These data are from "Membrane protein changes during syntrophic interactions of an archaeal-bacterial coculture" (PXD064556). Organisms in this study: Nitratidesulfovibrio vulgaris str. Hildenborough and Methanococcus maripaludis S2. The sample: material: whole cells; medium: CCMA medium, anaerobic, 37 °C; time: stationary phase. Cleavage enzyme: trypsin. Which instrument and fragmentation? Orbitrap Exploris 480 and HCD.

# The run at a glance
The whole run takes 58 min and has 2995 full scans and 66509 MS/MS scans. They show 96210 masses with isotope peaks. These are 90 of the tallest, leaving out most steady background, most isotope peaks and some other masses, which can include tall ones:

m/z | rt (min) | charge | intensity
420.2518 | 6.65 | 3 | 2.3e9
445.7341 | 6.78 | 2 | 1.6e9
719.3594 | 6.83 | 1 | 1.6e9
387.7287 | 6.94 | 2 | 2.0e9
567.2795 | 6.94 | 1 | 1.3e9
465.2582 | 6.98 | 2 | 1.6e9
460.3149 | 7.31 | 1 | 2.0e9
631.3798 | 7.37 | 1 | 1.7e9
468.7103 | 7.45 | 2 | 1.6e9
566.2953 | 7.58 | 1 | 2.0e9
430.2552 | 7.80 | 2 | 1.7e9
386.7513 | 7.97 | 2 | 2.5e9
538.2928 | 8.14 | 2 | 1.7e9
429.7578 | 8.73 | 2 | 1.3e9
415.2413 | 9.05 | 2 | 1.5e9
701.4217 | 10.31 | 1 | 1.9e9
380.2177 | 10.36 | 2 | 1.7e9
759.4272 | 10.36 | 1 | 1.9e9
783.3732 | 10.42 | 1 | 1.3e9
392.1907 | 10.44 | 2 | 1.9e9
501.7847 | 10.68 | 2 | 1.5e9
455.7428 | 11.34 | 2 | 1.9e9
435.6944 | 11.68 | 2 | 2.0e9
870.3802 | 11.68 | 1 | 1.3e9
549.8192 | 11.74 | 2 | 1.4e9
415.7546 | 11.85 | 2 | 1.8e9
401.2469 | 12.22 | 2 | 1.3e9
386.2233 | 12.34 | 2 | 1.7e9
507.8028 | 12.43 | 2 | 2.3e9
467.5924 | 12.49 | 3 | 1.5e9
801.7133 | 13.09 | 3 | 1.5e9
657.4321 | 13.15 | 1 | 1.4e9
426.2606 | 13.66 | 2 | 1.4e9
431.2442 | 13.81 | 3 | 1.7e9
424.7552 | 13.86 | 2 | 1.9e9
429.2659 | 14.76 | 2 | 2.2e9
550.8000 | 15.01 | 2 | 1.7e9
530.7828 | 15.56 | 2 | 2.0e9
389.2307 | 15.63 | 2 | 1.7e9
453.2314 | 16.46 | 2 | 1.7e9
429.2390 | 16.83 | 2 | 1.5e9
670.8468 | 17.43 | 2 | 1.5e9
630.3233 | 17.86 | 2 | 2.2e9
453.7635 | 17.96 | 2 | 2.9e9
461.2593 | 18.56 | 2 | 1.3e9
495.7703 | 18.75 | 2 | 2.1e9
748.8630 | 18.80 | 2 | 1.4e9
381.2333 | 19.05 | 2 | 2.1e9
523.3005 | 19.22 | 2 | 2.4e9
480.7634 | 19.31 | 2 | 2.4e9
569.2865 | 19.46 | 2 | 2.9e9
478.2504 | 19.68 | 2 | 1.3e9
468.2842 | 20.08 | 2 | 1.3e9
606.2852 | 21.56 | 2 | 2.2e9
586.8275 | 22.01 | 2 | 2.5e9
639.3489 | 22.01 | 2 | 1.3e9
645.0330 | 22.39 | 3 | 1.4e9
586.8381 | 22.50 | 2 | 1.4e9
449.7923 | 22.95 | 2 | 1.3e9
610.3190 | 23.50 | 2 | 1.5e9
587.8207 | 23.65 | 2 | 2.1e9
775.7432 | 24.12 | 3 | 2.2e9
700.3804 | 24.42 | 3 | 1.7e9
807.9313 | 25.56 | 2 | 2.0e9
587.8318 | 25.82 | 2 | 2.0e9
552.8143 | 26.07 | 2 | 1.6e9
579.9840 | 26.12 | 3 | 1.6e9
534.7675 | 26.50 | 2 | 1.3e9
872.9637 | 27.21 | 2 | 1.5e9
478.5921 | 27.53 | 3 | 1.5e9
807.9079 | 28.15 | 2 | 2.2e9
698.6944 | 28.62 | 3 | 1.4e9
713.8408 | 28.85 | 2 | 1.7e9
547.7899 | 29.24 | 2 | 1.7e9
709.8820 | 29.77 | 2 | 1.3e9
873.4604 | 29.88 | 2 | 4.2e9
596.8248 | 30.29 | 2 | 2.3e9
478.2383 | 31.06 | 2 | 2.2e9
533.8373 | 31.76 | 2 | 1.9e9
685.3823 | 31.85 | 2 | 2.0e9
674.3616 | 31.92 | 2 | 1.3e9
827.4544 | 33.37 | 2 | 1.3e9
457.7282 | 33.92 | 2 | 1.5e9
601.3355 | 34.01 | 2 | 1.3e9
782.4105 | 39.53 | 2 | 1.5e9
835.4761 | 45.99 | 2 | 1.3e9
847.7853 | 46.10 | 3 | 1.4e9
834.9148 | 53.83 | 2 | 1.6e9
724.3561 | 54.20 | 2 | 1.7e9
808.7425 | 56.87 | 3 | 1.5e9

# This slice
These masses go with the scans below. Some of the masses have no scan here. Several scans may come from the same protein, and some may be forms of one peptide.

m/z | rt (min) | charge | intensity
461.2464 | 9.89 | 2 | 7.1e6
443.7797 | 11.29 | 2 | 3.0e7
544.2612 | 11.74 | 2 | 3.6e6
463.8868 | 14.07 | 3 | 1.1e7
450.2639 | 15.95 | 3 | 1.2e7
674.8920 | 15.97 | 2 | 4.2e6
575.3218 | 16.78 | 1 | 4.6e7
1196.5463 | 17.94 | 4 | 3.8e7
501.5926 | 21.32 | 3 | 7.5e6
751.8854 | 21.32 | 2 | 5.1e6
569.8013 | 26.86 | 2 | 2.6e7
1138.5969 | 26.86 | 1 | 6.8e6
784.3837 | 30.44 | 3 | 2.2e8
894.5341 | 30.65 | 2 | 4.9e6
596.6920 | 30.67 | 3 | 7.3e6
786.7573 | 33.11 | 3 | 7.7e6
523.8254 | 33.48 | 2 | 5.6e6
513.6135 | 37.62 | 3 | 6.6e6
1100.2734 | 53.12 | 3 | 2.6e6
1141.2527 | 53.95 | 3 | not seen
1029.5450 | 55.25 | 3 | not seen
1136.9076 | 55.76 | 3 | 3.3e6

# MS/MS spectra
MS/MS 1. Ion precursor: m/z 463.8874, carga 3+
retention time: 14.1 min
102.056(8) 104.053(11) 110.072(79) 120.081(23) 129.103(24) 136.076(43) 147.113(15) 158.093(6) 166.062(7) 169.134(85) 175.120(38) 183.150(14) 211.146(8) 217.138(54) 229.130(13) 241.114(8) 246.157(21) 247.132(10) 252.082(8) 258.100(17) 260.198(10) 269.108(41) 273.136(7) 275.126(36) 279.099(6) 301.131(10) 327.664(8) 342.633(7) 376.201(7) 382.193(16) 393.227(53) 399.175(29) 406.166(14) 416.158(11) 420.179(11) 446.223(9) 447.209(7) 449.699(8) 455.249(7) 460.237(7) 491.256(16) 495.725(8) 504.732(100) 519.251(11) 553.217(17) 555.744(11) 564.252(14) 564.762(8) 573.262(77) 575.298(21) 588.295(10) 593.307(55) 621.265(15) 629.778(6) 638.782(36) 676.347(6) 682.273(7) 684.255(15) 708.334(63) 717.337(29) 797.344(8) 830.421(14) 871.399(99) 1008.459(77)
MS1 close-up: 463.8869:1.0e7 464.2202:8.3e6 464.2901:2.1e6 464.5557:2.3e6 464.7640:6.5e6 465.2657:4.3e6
Fragment matches: 102.056 = imm E | 104.053 = imm M | 110.072 = imm H | 120.081 = imm F | 136.076 = imm Y | 158.093 = y1-NH3 | 175.120 = y1 | 217.138 = a2 | 229.130 = y2-NH3 | 241.114 = internal-MH-CO | 246.157 = y2 | 247.132 = internal-HH-CO | 269.108 = internal-MH | 273.136 = internal-HY-CO | 275.126 = internal-HH | 279.099 = internal-YD | 301.131 = internal-HY | 376.201 = y3-NH3 | 382.193 = b3 | 393.227 = y3 | 399.175 = b6++ | 406.166 = internal-MHH | 416.158 = internal-HYD | 491.256 = a4 | 495.725 = y8-H2O++ | 504.732 = y8++ | 519.251 = b4 | 553.217 = internal-HHYD | 564.252 = y9-H2O++ | 573.262 = y9++ | 575.298 = y5-H2O | 593.307 = y5 | 629.778 = y10-H2O++ | 638.782 = y10++ | 708.334 = y6 | 797.344 = b6 | 871.399 = y7 | 1008.459 = y8
Best match: LMHHYDEAFAR (very strong)
Source protein: Glutamate 5-kinase (proB, Q72DJ9, Nitratidesulfovibrio vulgaris)

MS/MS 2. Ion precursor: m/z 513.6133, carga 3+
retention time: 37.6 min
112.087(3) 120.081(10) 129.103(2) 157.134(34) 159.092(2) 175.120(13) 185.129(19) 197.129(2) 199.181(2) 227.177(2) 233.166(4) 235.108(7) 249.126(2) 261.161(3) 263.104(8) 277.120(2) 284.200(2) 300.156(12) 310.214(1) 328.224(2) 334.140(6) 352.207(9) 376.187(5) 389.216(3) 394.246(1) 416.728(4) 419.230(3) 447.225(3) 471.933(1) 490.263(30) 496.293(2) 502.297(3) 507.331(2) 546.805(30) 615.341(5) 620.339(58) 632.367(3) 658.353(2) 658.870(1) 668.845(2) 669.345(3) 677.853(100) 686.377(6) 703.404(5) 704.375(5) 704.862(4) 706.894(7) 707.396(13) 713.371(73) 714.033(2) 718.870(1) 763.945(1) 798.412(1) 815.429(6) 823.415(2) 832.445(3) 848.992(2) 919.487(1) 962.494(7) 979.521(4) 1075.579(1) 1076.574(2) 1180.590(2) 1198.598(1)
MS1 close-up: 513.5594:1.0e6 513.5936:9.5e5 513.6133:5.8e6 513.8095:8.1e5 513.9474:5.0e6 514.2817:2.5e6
Fragment matches: 112.087 = imm R-NH3 | 120.081 = imm F | 157.134 = a2 | 175.120 = y1 | 185.129 = b2 | 233.166 = internal-FL-CO | 235.108 = internal-DF-CO | 249.126 = internal-FE-CO | 261.161 = internal-FL | 263.104 = internal-DF | 277.120 = internal-FE | 300.156 = b3 | 334.140 = internal-ADF | 352.207 = y6++ | 376.187 = internal-DFL | 416.728 = y7++ | 419.230 = a4 | 447.225 = b4 | 490.263 = y8++ | 546.805 = y9++ | 615.341 = y5-NH3 | 620.339 = y10++ | 632.367 = y5 | 668.845 = y11-H2O++ | 669.345 = y11-NH3++ | 677.853 = y11++ | 686.377 = y6-NH3 | 703.404 = y6 | 704.862 = y12-NH3++ | 713.371 = y12++ | 815.429 = y7-NH3 | 832.445 = y7 | 962.494 = y8-NH3 | 979.521 = y8 | 1075.579 = y9-NH3 | 1076.574 = y9-NH3 isotope
Best match: LADFLFEAGMLRR (very strong)
Source protein: 5'-deoxynucleotidase (DVU_2436, Q729B5, Nitratidesulfovibrio vulgaris)

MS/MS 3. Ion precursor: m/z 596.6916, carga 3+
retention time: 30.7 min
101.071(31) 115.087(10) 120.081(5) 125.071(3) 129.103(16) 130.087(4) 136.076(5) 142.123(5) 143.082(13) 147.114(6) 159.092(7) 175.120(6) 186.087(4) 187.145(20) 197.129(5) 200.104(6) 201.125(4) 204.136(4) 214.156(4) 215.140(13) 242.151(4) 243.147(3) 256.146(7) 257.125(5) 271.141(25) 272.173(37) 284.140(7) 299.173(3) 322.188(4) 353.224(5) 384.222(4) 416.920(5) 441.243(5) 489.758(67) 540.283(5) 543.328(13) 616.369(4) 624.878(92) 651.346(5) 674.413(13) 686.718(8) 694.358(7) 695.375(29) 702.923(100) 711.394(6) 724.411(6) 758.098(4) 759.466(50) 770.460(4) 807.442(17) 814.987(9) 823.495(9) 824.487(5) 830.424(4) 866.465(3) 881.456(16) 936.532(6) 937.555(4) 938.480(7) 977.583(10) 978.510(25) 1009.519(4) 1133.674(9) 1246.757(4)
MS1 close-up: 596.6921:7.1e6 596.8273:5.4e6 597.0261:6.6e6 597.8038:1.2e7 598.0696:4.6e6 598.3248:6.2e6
Fragment matches: 101.071 = imm Q | 115.087 = a2 | 125.071 = b2-H2O | 143.082 = b2 | 175.120 = y1 | 187.145 = internal-TL-CO | 197.129 = internal-VP | 200.104 = internal-AQ | 214.156 = internal-QL-CO | 215.140 = internal-TL | 242.151 = internal-QL | 243.147 = a3 | 271.141 = b3 | 272.173 = y2 | 299.173 = internal-QLG | 384.222 = b4 | 441.243 = b5 | 616.369 = y11-NH3++ | 624.878 = y11++ | 674.413 = y12++ | 702.923 = y13++ | 711.394 = y6 | 759.466 = y14++ | 814.987 = y15-NH3++ | 823.495 = y15++ | 937.555 = y8
Best match: AAQLGVPTLILPGREPR (very strong)
Source protein: Glutamate 5-kinase (proB, Q72DJ9, Nitratidesulfovibrio vulgaris)

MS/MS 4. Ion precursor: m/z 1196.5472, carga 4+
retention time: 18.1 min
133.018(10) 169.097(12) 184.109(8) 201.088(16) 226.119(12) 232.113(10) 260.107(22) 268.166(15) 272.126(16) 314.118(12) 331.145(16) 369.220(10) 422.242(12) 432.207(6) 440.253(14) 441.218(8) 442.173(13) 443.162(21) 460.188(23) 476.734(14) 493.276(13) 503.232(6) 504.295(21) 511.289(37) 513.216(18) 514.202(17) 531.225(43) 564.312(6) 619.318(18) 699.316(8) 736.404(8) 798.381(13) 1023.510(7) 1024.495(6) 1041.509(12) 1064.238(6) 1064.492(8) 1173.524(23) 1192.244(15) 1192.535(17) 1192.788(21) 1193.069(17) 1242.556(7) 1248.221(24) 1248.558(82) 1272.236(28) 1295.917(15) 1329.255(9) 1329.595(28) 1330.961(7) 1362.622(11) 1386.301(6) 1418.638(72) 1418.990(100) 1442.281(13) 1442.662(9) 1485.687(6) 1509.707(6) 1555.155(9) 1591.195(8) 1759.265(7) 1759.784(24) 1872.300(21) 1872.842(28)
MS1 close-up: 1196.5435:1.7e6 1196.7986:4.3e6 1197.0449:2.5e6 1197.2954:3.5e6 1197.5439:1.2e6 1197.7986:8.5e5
Fragment matches: no assignments
Best match: unidentified

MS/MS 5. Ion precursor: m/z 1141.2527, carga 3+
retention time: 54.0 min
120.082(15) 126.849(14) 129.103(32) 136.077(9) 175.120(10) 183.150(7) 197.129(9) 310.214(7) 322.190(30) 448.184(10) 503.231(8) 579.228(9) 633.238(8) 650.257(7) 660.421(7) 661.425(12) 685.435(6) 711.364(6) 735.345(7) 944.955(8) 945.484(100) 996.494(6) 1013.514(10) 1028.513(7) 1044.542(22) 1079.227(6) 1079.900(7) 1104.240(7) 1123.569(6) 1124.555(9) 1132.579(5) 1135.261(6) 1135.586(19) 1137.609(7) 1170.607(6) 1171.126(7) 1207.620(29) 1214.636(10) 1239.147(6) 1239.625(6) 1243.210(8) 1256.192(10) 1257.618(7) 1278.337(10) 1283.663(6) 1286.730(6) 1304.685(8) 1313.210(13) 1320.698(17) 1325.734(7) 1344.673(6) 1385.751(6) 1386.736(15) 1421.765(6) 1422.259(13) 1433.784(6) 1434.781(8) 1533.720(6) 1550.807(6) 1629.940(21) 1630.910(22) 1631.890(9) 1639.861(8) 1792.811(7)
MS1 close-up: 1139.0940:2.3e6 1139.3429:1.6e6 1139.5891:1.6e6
Fragment matches: no assignments
Best match: unidentified

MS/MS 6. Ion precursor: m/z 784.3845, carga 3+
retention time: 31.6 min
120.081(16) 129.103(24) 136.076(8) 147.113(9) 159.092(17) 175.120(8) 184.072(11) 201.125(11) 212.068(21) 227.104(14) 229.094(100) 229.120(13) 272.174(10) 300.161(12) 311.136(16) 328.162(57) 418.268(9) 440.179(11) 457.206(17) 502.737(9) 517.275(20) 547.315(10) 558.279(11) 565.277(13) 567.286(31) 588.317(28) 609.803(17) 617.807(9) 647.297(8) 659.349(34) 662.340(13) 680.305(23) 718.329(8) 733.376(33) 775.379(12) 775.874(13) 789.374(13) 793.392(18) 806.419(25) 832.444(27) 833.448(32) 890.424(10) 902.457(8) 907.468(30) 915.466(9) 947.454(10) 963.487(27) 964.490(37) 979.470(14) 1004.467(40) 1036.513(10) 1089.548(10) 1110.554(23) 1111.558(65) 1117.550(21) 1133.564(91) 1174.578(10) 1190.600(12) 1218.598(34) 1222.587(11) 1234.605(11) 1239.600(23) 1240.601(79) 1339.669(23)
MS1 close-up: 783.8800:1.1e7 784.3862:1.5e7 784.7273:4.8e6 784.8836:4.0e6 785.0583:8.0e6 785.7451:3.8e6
Fragment matches: 120.081 = imm F | 175.120 = y1 | 272.174 = y2 | 502.737 = b10++ | 517.275 = y5 | 558.279 = y11-H2O++ | 567.286 = y11++ | 588.317 = y6 | 609.803 = b12++ | 617.807 = y12++ | 647.297 = b5 | 659.349 = y7 | 789.374 = b7 | 806.419 = y8 | 890.424 = b8 | 907.468 = y9 | 1004.467 = b10 | 1036.513 = y10 | 1089.548 = a11 | 1117.550 = b11 | 1133.564 = y11 | 1190.600 = a12 | 1218.598 = b12 | 1234.605 = y12
Best match: FRMPDAATGGLTPETFAASASPR (strong)
Source protein: Lipoprotein, putative (DVU_2641, Q728G2, Nitratidesulfovibrio vulgaris)
Another precursor seems to contribute: NNVEFMVADEASLK (2+, m/z 783.88): 147.113 = y1 | 229.094 = b2 | 328.162 = b3 | 418.268 = y4 | 457.206 = b4 | 662.340 = y6 | 733.376 = y7 | 832.444 = y8 | 963.487 = y9 | 1110.554 = y10 | 1239.600 = y11

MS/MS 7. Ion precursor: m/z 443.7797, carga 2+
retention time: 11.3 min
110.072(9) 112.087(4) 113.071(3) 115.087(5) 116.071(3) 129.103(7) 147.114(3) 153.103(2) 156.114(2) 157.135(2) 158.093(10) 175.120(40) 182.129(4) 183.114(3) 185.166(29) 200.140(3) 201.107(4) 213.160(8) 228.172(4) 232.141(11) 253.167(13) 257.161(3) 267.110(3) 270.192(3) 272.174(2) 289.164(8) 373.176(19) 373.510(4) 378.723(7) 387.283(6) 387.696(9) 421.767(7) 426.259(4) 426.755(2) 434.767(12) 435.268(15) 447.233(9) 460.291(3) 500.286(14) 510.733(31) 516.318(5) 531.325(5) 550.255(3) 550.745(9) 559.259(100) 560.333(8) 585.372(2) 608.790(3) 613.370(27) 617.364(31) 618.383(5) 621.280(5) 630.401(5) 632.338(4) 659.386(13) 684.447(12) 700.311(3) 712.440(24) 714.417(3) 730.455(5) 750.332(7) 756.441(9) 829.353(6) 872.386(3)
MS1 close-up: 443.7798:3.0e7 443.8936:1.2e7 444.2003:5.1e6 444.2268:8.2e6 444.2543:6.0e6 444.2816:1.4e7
Fragment matches: 112.087 = imm R-NH3 | 158.093 = y1-NH3 | 175.120 = y1 | 253.167 = b2-NH3 | 257.161 = y2-NH3 | 270.192 = b2 | 378.723 = y6-NH3++ | 435.268 = prec-NH3++ | 500.286 = b4 | 516.318 = y4 | 585.372 = a5 | 613.370 = b5 | 617.364 = y5 | 684.447 = a6 | 712.440 = b6 | 756.441 = y6-NH3
Best match: LRTELVR (very strong)
Source protein: Lipoprotein, putative (DVU_2641, Q728G2, Nitratidesulfovibrio vulgaris)

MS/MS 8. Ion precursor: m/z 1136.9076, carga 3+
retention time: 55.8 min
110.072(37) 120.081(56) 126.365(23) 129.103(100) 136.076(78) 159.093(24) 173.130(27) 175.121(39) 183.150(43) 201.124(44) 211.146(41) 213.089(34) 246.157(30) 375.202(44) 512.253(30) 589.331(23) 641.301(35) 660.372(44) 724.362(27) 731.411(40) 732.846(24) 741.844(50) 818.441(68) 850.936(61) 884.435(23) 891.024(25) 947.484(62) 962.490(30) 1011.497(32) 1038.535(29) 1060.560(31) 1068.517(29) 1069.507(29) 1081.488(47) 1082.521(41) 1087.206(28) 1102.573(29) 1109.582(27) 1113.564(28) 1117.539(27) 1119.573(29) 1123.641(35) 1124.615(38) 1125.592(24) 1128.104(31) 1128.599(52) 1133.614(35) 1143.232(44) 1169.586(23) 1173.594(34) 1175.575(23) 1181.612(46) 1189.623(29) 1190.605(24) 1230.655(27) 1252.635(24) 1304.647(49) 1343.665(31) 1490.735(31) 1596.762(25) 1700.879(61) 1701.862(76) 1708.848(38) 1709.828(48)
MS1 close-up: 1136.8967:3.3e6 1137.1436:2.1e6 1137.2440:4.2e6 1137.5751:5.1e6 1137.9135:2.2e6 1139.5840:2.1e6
Fragment matches: 110.072 = imm H | 159.093 = imm W | 175.121 = y1 | 246.157 = y2 | 375.202 = y3 | 512.253 = internal-PLWD | 589.331 = y5 | 641.301 = internal-PLWDE | 660.372 = y6 | 724.362 = b7 | 731.411 = y7 | 732.846 = b15-H2O++ | 741.844 = b15++ | 818.441 = y8 | 850.936 = y15++ | 947.484 = y9 | 1011.497 = b10 | 1060.560 = y10 | 1068.517 = b11 | 1189.623 = y11 | 1190.605 = y22-H2O++ | 1252.635 = b13 | 1304.647 = y12 | 1490.735 = y13 | 1700.879 = y15 | 1708.848 = b17
Best match: TALEHATEGTGLADDLLPLWDELESAATIEAR (very strong)
Source protein: 5'-deoxynucleotidase (DVU_2436, Q729B5, Nitratidesulfovibrio vulgaris)

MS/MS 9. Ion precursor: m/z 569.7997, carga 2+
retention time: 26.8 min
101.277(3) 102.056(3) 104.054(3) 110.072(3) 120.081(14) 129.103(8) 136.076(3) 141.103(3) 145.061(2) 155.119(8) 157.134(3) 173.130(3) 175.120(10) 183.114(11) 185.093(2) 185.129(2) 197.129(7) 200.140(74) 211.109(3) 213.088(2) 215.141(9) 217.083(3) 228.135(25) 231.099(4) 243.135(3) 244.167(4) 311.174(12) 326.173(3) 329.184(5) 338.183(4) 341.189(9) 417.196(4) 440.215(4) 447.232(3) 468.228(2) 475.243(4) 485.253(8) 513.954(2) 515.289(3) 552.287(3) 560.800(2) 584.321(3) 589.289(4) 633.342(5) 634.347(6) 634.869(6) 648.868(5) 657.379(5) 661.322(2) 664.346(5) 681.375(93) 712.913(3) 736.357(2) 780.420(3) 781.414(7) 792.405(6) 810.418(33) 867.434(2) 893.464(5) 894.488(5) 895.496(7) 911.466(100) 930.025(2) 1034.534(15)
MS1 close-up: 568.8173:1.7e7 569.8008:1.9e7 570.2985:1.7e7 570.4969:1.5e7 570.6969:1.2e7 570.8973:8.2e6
Fragment matches: 102.056 = imm E | 120.081 = imm F | 136.076 = imm Y | 175.120 = y1 | 197.129 = internal-PV | 200.140 = a2 | 211.109 = b2-NH3 | 213.088 = internal-TE-H2O | 215.141 = internal-LT | 228.135 = b2 | 231.099 = internal-TE | 311.174 = b3-H2O | 326.173 = internal-EPV | 329.184 = b3 | 338.183 = y2 | 341.189 = y5++ | 440.215 = b4-H2O | 447.232 = y7-H2O++ | 468.228 = y3-NH3 | 485.253 = y3 | 560.800 = prec-H2O++ | 584.321 = y4 | 664.346 = y5-NH3 | 681.375 = y5 | 792.405 = y6-H2O | 810.418 = y6 | 911.466 = y7
Best match: NLTEPVFYR (very strong)
Source protein: Membrane protein, putative (DVU_1372, Q72CB1, Nitratidesulfovibrio vulgaris)
Another precursor seems to contribute: RMEPFIVRVPAKDESELNFNYHR (5+, m/z 570.30): 417.196 = b3 | 475.243 = y3 | 589.289 = y4 | 736.357 = y5

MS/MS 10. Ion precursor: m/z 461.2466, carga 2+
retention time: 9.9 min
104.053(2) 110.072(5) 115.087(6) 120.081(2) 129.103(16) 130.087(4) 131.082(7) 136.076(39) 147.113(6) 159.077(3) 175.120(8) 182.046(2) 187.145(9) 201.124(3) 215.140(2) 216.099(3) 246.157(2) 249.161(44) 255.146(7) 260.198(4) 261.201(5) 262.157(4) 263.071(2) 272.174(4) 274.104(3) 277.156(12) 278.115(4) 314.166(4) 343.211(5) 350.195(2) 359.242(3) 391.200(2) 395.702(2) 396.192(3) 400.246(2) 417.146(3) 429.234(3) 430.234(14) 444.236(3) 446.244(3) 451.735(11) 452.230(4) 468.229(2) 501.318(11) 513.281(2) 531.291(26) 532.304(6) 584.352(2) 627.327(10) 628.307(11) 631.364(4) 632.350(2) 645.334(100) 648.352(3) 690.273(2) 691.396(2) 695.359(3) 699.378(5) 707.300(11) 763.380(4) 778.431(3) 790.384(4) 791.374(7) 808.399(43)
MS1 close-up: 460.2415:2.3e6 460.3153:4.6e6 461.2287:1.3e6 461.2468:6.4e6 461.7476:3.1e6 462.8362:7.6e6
Fragment matches: 136.076 = imm Y | 175.120 = y1 | 216.099 = internal-NT | 249.161 = a2 | 255.146 = y2-NH3 | 272.174 = y2 | 277.156 = b2 | 278.115 = internal-YN | 314.166 = y6-H2O++ | 343.211 = y3 | 391.200 = b3 | 395.702 = y7-H2O++ | 396.192 = y7-NH3++ | 513.281 = y5-H2O | 531.291 = y5 | 627.327 = y6-H2O | 628.307 = y6-NH3 | 645.334 = y6 | 790.384 = y7-H2O | 791.374 = y7-NH3 | 808.399 = y7
Best match: IYNTSAPR (very strong)
Source protein: 5'-deoxynucleotidase (DVU_2436, Q729B5, Nitratidesulfovibrio vulgaris)
Another precursor seems to contribute: SADM(+15.99)AALAR (2+, m/z 461.23): 159.077 = b2 | 246.157 = y2 | 274.104 = b3 | 359.242 = y3 | 501.318 = y5 | 648.352 = y6 | 763.380 = y7

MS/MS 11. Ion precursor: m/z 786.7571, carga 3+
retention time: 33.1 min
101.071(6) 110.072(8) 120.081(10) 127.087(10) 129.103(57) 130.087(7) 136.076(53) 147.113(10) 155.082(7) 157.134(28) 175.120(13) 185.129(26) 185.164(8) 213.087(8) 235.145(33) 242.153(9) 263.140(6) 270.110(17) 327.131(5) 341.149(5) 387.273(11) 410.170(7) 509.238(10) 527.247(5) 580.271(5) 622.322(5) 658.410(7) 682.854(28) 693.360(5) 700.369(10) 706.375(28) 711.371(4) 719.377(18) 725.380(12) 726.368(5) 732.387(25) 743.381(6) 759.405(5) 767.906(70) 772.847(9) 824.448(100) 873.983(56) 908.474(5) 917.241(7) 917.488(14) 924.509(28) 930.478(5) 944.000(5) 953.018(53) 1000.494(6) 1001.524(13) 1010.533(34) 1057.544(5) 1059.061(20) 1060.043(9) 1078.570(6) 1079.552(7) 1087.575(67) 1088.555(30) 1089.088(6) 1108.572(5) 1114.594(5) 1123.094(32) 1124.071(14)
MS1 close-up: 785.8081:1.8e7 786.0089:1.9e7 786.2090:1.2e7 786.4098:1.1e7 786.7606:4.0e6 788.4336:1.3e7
Fragment matches: 127.087 = internal-GP-CO | 136.076 = imm Y | 155.082 = internal-GP | 157.134 = a2 | 175.120 = y1 | 185.129 = b2 | 213.087 = internal-PD | 242.153 = b3 | 270.110 = internal-GPD | 327.131 = internal-GPDG | 341.149 = internal-AGPD | 387.273 = y3 | 658.410 = y5 | 682.854 = y12++ | 693.360 = b8-H2O | 706.375 = y20+++ | 711.371 = b8 | 725.380 = y21+++ | 732.387 = y13++ | 767.906 = y14++ | 824.448 = b9 | 873.983 = y16++ | 924.509 = y17++ | 953.018 = y18++ | 1001.524 = y19-H2O++ | 1010.533 = y19++ | 1059.061 = y20++ | 1078.570 = y21-H2O++ | 1087.575 = y21++ | 1123.094 = y22++
Best match: IAGPDGTVIAVGLSNYGDRDLVR (very strong)
Source protein: Glutamate 5-kinase (proB, Q72DJ9, Nitratidesulfovibrio vulgaris)

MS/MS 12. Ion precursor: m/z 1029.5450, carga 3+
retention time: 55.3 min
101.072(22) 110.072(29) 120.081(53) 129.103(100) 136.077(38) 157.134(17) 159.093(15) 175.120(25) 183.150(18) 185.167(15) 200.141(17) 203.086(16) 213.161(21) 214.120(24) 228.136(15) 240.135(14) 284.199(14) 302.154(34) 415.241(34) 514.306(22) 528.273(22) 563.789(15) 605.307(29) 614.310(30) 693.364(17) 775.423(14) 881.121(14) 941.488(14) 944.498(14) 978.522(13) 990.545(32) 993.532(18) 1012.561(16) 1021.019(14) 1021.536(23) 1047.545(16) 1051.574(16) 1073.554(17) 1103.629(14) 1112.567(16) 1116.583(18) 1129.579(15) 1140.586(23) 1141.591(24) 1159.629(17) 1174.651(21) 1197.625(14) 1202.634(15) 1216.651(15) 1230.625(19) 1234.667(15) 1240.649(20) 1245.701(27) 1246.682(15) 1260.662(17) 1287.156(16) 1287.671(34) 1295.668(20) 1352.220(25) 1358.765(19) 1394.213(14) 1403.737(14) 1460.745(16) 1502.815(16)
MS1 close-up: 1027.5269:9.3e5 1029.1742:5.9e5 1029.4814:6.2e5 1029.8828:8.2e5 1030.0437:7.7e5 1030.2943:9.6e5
Fragment matches: no assignments
Best match: no peptide assigned

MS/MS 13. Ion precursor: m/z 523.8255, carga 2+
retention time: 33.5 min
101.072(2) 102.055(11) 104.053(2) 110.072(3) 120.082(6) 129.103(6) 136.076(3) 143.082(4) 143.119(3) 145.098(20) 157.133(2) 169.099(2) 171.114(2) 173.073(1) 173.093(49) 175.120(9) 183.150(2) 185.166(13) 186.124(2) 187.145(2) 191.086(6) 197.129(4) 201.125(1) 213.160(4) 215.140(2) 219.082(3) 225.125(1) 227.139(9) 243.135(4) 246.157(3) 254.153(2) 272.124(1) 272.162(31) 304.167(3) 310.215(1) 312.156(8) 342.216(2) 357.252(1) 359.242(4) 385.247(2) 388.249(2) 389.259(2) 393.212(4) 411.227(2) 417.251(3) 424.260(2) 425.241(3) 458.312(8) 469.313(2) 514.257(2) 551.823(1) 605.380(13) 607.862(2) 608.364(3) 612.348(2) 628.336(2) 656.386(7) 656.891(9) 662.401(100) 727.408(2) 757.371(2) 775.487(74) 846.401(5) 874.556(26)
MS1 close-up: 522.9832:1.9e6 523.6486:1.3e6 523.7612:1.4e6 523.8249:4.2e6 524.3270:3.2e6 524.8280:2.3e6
Fragment matches: 120.082 = imm F | 143.119 = internal-AV-CO | 145.098 = a2 | 171.114 = internal-AV | 173.093 = b2 | 175.120 = y1 | 185.166 = internal-VI-CO | 213.160 = internal-VI | 246.157 = y2 | 254.153 = b3-H2O | 272.162 = b3 | 304.167 = internal-GFV | 342.216 = y3-NH3 | 357.252 = a4 | 359.242 = y3 | 385.247 = b4 | 388.249 = y7++ | 417.251 = internal-VIGF | 424.260 = b5-H2O | 458.312 = y4 | 605.380 = y5 | 662.401 = y6 | 775.487 = y7 | 874.556 = y8
Best match: TAVIGFVLAR (very strong)
Source protein: 5'-deoxynucleotidase (DVU_2436, Q729B5, Nitratidesulfovibrio vulgaris)

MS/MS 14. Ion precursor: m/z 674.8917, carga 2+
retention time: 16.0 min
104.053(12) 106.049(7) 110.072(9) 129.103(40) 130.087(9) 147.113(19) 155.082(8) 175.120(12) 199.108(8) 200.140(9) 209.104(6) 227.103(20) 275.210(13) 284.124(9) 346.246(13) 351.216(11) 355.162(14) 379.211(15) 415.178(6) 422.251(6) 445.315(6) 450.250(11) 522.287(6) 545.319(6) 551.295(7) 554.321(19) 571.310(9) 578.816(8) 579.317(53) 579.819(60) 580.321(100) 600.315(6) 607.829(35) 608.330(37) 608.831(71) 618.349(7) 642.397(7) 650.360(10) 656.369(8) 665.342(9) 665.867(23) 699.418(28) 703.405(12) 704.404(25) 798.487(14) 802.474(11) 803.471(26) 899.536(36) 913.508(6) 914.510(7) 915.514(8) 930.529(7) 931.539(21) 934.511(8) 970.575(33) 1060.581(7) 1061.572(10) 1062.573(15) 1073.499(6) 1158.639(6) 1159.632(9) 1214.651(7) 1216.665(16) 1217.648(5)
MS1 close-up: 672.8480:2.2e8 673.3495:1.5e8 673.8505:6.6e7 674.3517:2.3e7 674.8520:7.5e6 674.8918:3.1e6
Fragment matches: 110.072 = imm H | 175.120 = y1 | 351.216 = a4 | 379.211 = b4 | 422.251 = a5 | 450.250 = b5 | 522.287 = b12-H2O++ | 545.319 = y11-H2O++ | 551.295 = b6 | 554.321 = y11++ | 618.349 = y13++ | 642.397 = y6 | 650.360 = b7 | 699.418 = y7 | 798.487 = y8 | 899.536 = y9 | 970.575 = y10 | 1061.572 = b12
Best match: IGAHATVGPGTVIR (very strong)
Source protein: Acetyltransferase, CysE/LacA/LpxA/NodL family (DVU_0340, Q72F74, Nitratidesulfovibrio vulgaris)

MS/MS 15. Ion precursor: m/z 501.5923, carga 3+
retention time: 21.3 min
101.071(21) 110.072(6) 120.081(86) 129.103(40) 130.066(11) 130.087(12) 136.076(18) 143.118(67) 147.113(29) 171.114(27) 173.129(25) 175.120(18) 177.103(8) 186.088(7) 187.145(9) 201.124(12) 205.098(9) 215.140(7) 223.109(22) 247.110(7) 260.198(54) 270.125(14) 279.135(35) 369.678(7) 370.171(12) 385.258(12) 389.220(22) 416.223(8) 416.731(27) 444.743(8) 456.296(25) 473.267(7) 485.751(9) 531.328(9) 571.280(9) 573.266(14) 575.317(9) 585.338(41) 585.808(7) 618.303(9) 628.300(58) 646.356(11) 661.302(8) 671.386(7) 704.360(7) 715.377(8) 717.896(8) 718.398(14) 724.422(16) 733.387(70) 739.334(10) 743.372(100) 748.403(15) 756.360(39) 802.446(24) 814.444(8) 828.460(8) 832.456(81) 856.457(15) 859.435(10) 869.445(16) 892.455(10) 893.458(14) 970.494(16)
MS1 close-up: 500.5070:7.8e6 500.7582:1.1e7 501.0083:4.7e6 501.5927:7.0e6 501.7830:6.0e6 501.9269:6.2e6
Fragment matches: 101.071 = imm Q | 110.072 = imm H | 120.081 = imm F | 175.120 = y1 | 177.103 = a2 | 186.088 = internal-GAG | 205.098 = b2 | 370.171 = y7-NH3++ | 485.751 = y9++ | 571.280 = y5 | 585.808 = y11++ | 628.300 = y6 | 739.334 = y7-NH3 | 756.360 = y7 | 869.445 = y8 | 970.494 = y9
Best match: FGQSLTLQGAGHMR (very strong)
Source protein: Acetyltransferase, CysE/LacA/LpxA/NodL family (DVU_0340, Q72F74, Nitratidesulfovibrio vulgaris)

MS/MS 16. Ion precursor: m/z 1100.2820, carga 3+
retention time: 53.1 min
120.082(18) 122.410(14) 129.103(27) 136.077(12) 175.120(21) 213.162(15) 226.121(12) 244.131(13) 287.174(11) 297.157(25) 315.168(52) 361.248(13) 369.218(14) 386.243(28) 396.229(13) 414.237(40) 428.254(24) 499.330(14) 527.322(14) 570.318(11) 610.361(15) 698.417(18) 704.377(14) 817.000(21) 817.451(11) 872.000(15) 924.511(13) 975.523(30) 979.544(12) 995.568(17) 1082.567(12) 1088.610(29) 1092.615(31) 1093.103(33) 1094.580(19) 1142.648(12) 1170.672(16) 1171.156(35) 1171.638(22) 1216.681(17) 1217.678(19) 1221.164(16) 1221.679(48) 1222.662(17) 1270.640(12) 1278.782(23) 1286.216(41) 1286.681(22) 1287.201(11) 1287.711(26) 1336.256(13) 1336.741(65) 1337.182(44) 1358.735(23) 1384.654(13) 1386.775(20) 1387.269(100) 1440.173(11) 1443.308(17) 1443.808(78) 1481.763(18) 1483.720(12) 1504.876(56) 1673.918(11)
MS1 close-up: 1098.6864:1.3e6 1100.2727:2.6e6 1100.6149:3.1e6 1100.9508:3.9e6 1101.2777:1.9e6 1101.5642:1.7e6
Fragment matches: 129.103 = a2 | 175.120 = y1 | 226.121 = b3-H2O | 244.131 = b3 | 287.174 = a4 | 297.157 = b4-H2O | 315.168 = b4 | 386.243 = a5 | 396.229 = b5-H2O | 414.237 = b5 | 499.330 = a6 | 527.322 = b6 | 610.361 = b7-H2O | 704.377 = y6 | 817.451 = y7 | 975.523 = y9 | 1088.610 = y10 | 1092.615 = y21++ | 1094.580 = prec-NH3+++ | 1170.672 = y23++ | 1216.681 = y11 | 1217.678 = y11 isotope | 1221.164 = y24++ | 1287.711 = y12 | 1358.735 = y13 | 1386.775 = y27++ | 1443.308 = y28++ | 1673.918 = y16
Best match: VGSAVLTTETGVNLAVIDSLAAQLSALQESGKR (strong)
Source protein: Glutamate 5-kinase (proB, Q72DJ9, Nitratidesulfovibrio vulgaris)

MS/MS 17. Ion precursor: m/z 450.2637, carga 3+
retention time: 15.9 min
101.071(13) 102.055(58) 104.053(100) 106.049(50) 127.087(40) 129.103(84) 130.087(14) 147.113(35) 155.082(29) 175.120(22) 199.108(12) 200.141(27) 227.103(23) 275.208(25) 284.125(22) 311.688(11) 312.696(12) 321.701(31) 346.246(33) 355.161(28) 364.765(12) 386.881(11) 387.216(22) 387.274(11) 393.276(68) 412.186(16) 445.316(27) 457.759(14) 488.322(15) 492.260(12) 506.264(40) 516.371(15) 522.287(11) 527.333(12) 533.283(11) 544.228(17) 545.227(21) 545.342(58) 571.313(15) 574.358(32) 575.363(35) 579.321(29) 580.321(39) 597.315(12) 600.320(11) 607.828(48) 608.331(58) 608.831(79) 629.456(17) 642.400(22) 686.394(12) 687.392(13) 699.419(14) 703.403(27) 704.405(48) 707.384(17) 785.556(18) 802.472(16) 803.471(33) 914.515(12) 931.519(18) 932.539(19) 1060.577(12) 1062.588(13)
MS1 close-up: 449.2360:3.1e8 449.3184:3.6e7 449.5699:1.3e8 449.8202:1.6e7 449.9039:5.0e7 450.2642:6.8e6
Same neutral mass as scan 14, in a different charge state and at about the same time. The peaks in common include that scan's y1, y6 and y7.
Fragment matches: 175.120 = y1 | 312.696 = y6-H2O++ | 321.701 = y6++ | 387.274 = y3 | 488.322 = y4 | 522.287 = b12-H2O++ | 527.333 = y5-H2O | 533.283 = b6-H2O | 545.342 = y5 | 642.400 = y6 | 699.419 = y7 | 707.384 = b8
Best match: IGAHATVGPGTVIR (strong)
Source protein: Acetyltransferase, CysE/LacA/LpxA/NodL family (DVU_0340, Q72F74, Nitratidesulfovibrio vulgaris)
Another precursor seems to contribute: MGPEQVEEVAKK (3+, m/z 448.90): 147.113 = y1 | 275.208 = y2 | 346.246 = y3 | 445.316 = y4 | 574.358 = y5 | 703.403 = y6 | 802.472 = y7

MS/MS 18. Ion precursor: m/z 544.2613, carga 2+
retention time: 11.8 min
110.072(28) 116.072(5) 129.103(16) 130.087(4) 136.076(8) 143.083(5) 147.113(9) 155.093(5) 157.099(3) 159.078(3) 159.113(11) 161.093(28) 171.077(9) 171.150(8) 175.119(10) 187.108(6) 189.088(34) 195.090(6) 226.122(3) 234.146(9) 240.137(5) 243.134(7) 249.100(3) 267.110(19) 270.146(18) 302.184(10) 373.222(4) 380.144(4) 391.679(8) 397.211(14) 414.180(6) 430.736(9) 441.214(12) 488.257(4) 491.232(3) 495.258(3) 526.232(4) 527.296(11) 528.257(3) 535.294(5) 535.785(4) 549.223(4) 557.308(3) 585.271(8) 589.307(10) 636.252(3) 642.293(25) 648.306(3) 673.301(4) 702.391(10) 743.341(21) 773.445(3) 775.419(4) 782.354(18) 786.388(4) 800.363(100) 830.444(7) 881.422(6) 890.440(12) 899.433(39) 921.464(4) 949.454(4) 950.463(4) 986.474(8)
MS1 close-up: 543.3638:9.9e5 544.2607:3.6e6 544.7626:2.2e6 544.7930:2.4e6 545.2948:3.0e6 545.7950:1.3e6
Fragment matches: 129.103 = y1-H2O | 130.087 = y1-NH3 | 136.076 = imm Y | 147.113 = y1 | 157.099 = internal-VG | 159.078 = internal-GT | 159.113 = internal-SV-CO | 161.093 = a2 | 171.077 = b2-H2O | 187.108 = internal-SV | 189.088 = b2 | 234.146 = y2 | 270.146 = b3-H2O | 391.679 = y8-H2O++ | 397.211 = y3 | 441.214 = y9-H2O++ | 585.271 = y5 | 642.293 = y6 | 673.301 = b8-H2O | 743.341 = y7 | 782.354 = y8-H2O | 800.363 = y8 | 881.422 = y9-H2O | 899.433 = y9
Best match: TSVGTGGMYSK (very strong)
Source protein: Glutamate 5-kinase (proB, Q72DJ9, Nitratidesulfovibrio vulgaris)

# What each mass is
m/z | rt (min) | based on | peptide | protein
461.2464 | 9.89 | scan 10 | IYNTSAPR | 5'-deoxynucleotidase (Q729B5)
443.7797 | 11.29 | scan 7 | LRTELVR | Lipoprotein, putative (Q728G2)
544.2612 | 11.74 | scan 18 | TSVGTGGMYSK | proB
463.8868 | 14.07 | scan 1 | LMHHYDEAFAR | proB
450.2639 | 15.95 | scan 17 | IGAHATVGPGTVIR | Acetyltransferase, CysE/LacA/LpxA/NodL family (Q72F74)
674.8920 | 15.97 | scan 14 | IGAHATVGPGTVIR | Acetyltransferase, CysE/LacA/LpxA/NodL family (Q72F74)
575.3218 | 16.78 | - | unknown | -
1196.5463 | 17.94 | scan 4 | unknown | -
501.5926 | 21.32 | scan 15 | FGQSLTLQGAGHMR | Acetyltransferase, CysE/LacA/LpxA/NodL family (Q72F74)
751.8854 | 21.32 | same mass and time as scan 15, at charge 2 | FGQSLTLQGAGHMR | Acetyltransferase, CysE/LacA/LpxA/NodL family (Q72F74)
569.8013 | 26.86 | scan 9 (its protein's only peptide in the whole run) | NLTEPVFYR | Membrane protein, putative (Q72CB1) (rests on one peptide)
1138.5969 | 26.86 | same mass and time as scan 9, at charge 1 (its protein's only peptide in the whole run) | NLTEPVFYR | Membrane protein, putative (Q72CB1) (rests on one peptide)
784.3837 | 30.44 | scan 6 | FRMPDAATGGLTPETFAASASPR | Lipoprotein, putative (Q728G2)
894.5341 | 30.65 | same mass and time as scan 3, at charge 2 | AAQLGVPTLILPGREPR | proB
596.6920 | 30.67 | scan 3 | AAQLGVPTLILPGREPR | proB
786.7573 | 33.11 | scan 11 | IAGPDGTVIAVGLSNYGDRDLVR | proB
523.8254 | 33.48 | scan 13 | TAVIGFVLAR | 5'-deoxynucleotidase (Q729B5)
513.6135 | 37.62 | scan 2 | LADFLFEAGMLRR | 5'-deoxynucleotidase (Q729B5)
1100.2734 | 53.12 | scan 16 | VGSAVLTTETGVNLAVIDSLAAQLSALQESGKR | proB
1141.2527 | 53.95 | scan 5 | unknown | -
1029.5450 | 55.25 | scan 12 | unknown | -
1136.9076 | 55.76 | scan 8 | TALEHATEGTGLADDLLPLWDELESAATIEAR | 5'-deoxynucleotidase (Q729B5)

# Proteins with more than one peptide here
- Scans 1, 3, 11, 16 and 18: 5 peptides of Glutamate 5-kinase (proB, Q72DJ9, Nitratidesulfovibrio vulgaris). These scans cover residues 21-53, 92-102, 216-226, 233-249 and 325-347 of its 380 residues.
- Scans 2, 8, 10 and 13: 4 peptides of 5'-deoxynucleotidase (DVU_2436, Q729B5, Nitratidesulfovibrio vulgaris). These scans cover residues 19-31, 54-63 and 95-134 of its 210 residues.
- Scans 6 and 7: 2 peptides of Lipoprotein, putative (DVU_2641, Q728G2, Nitratidesulfovibrio vulgaris). These scans cover residues 40-46 and 85-107 of its 244 residues.
- Scans 14, 15 and 17: 2 peptides of Acetyltransferase, CysE/LacA/LpxA/NodL family (DVU_0340, Q72F74, Nitratidesulfovibrio vulgaris). These scans cover residues 48-61 and 104-117 of its 197 residues.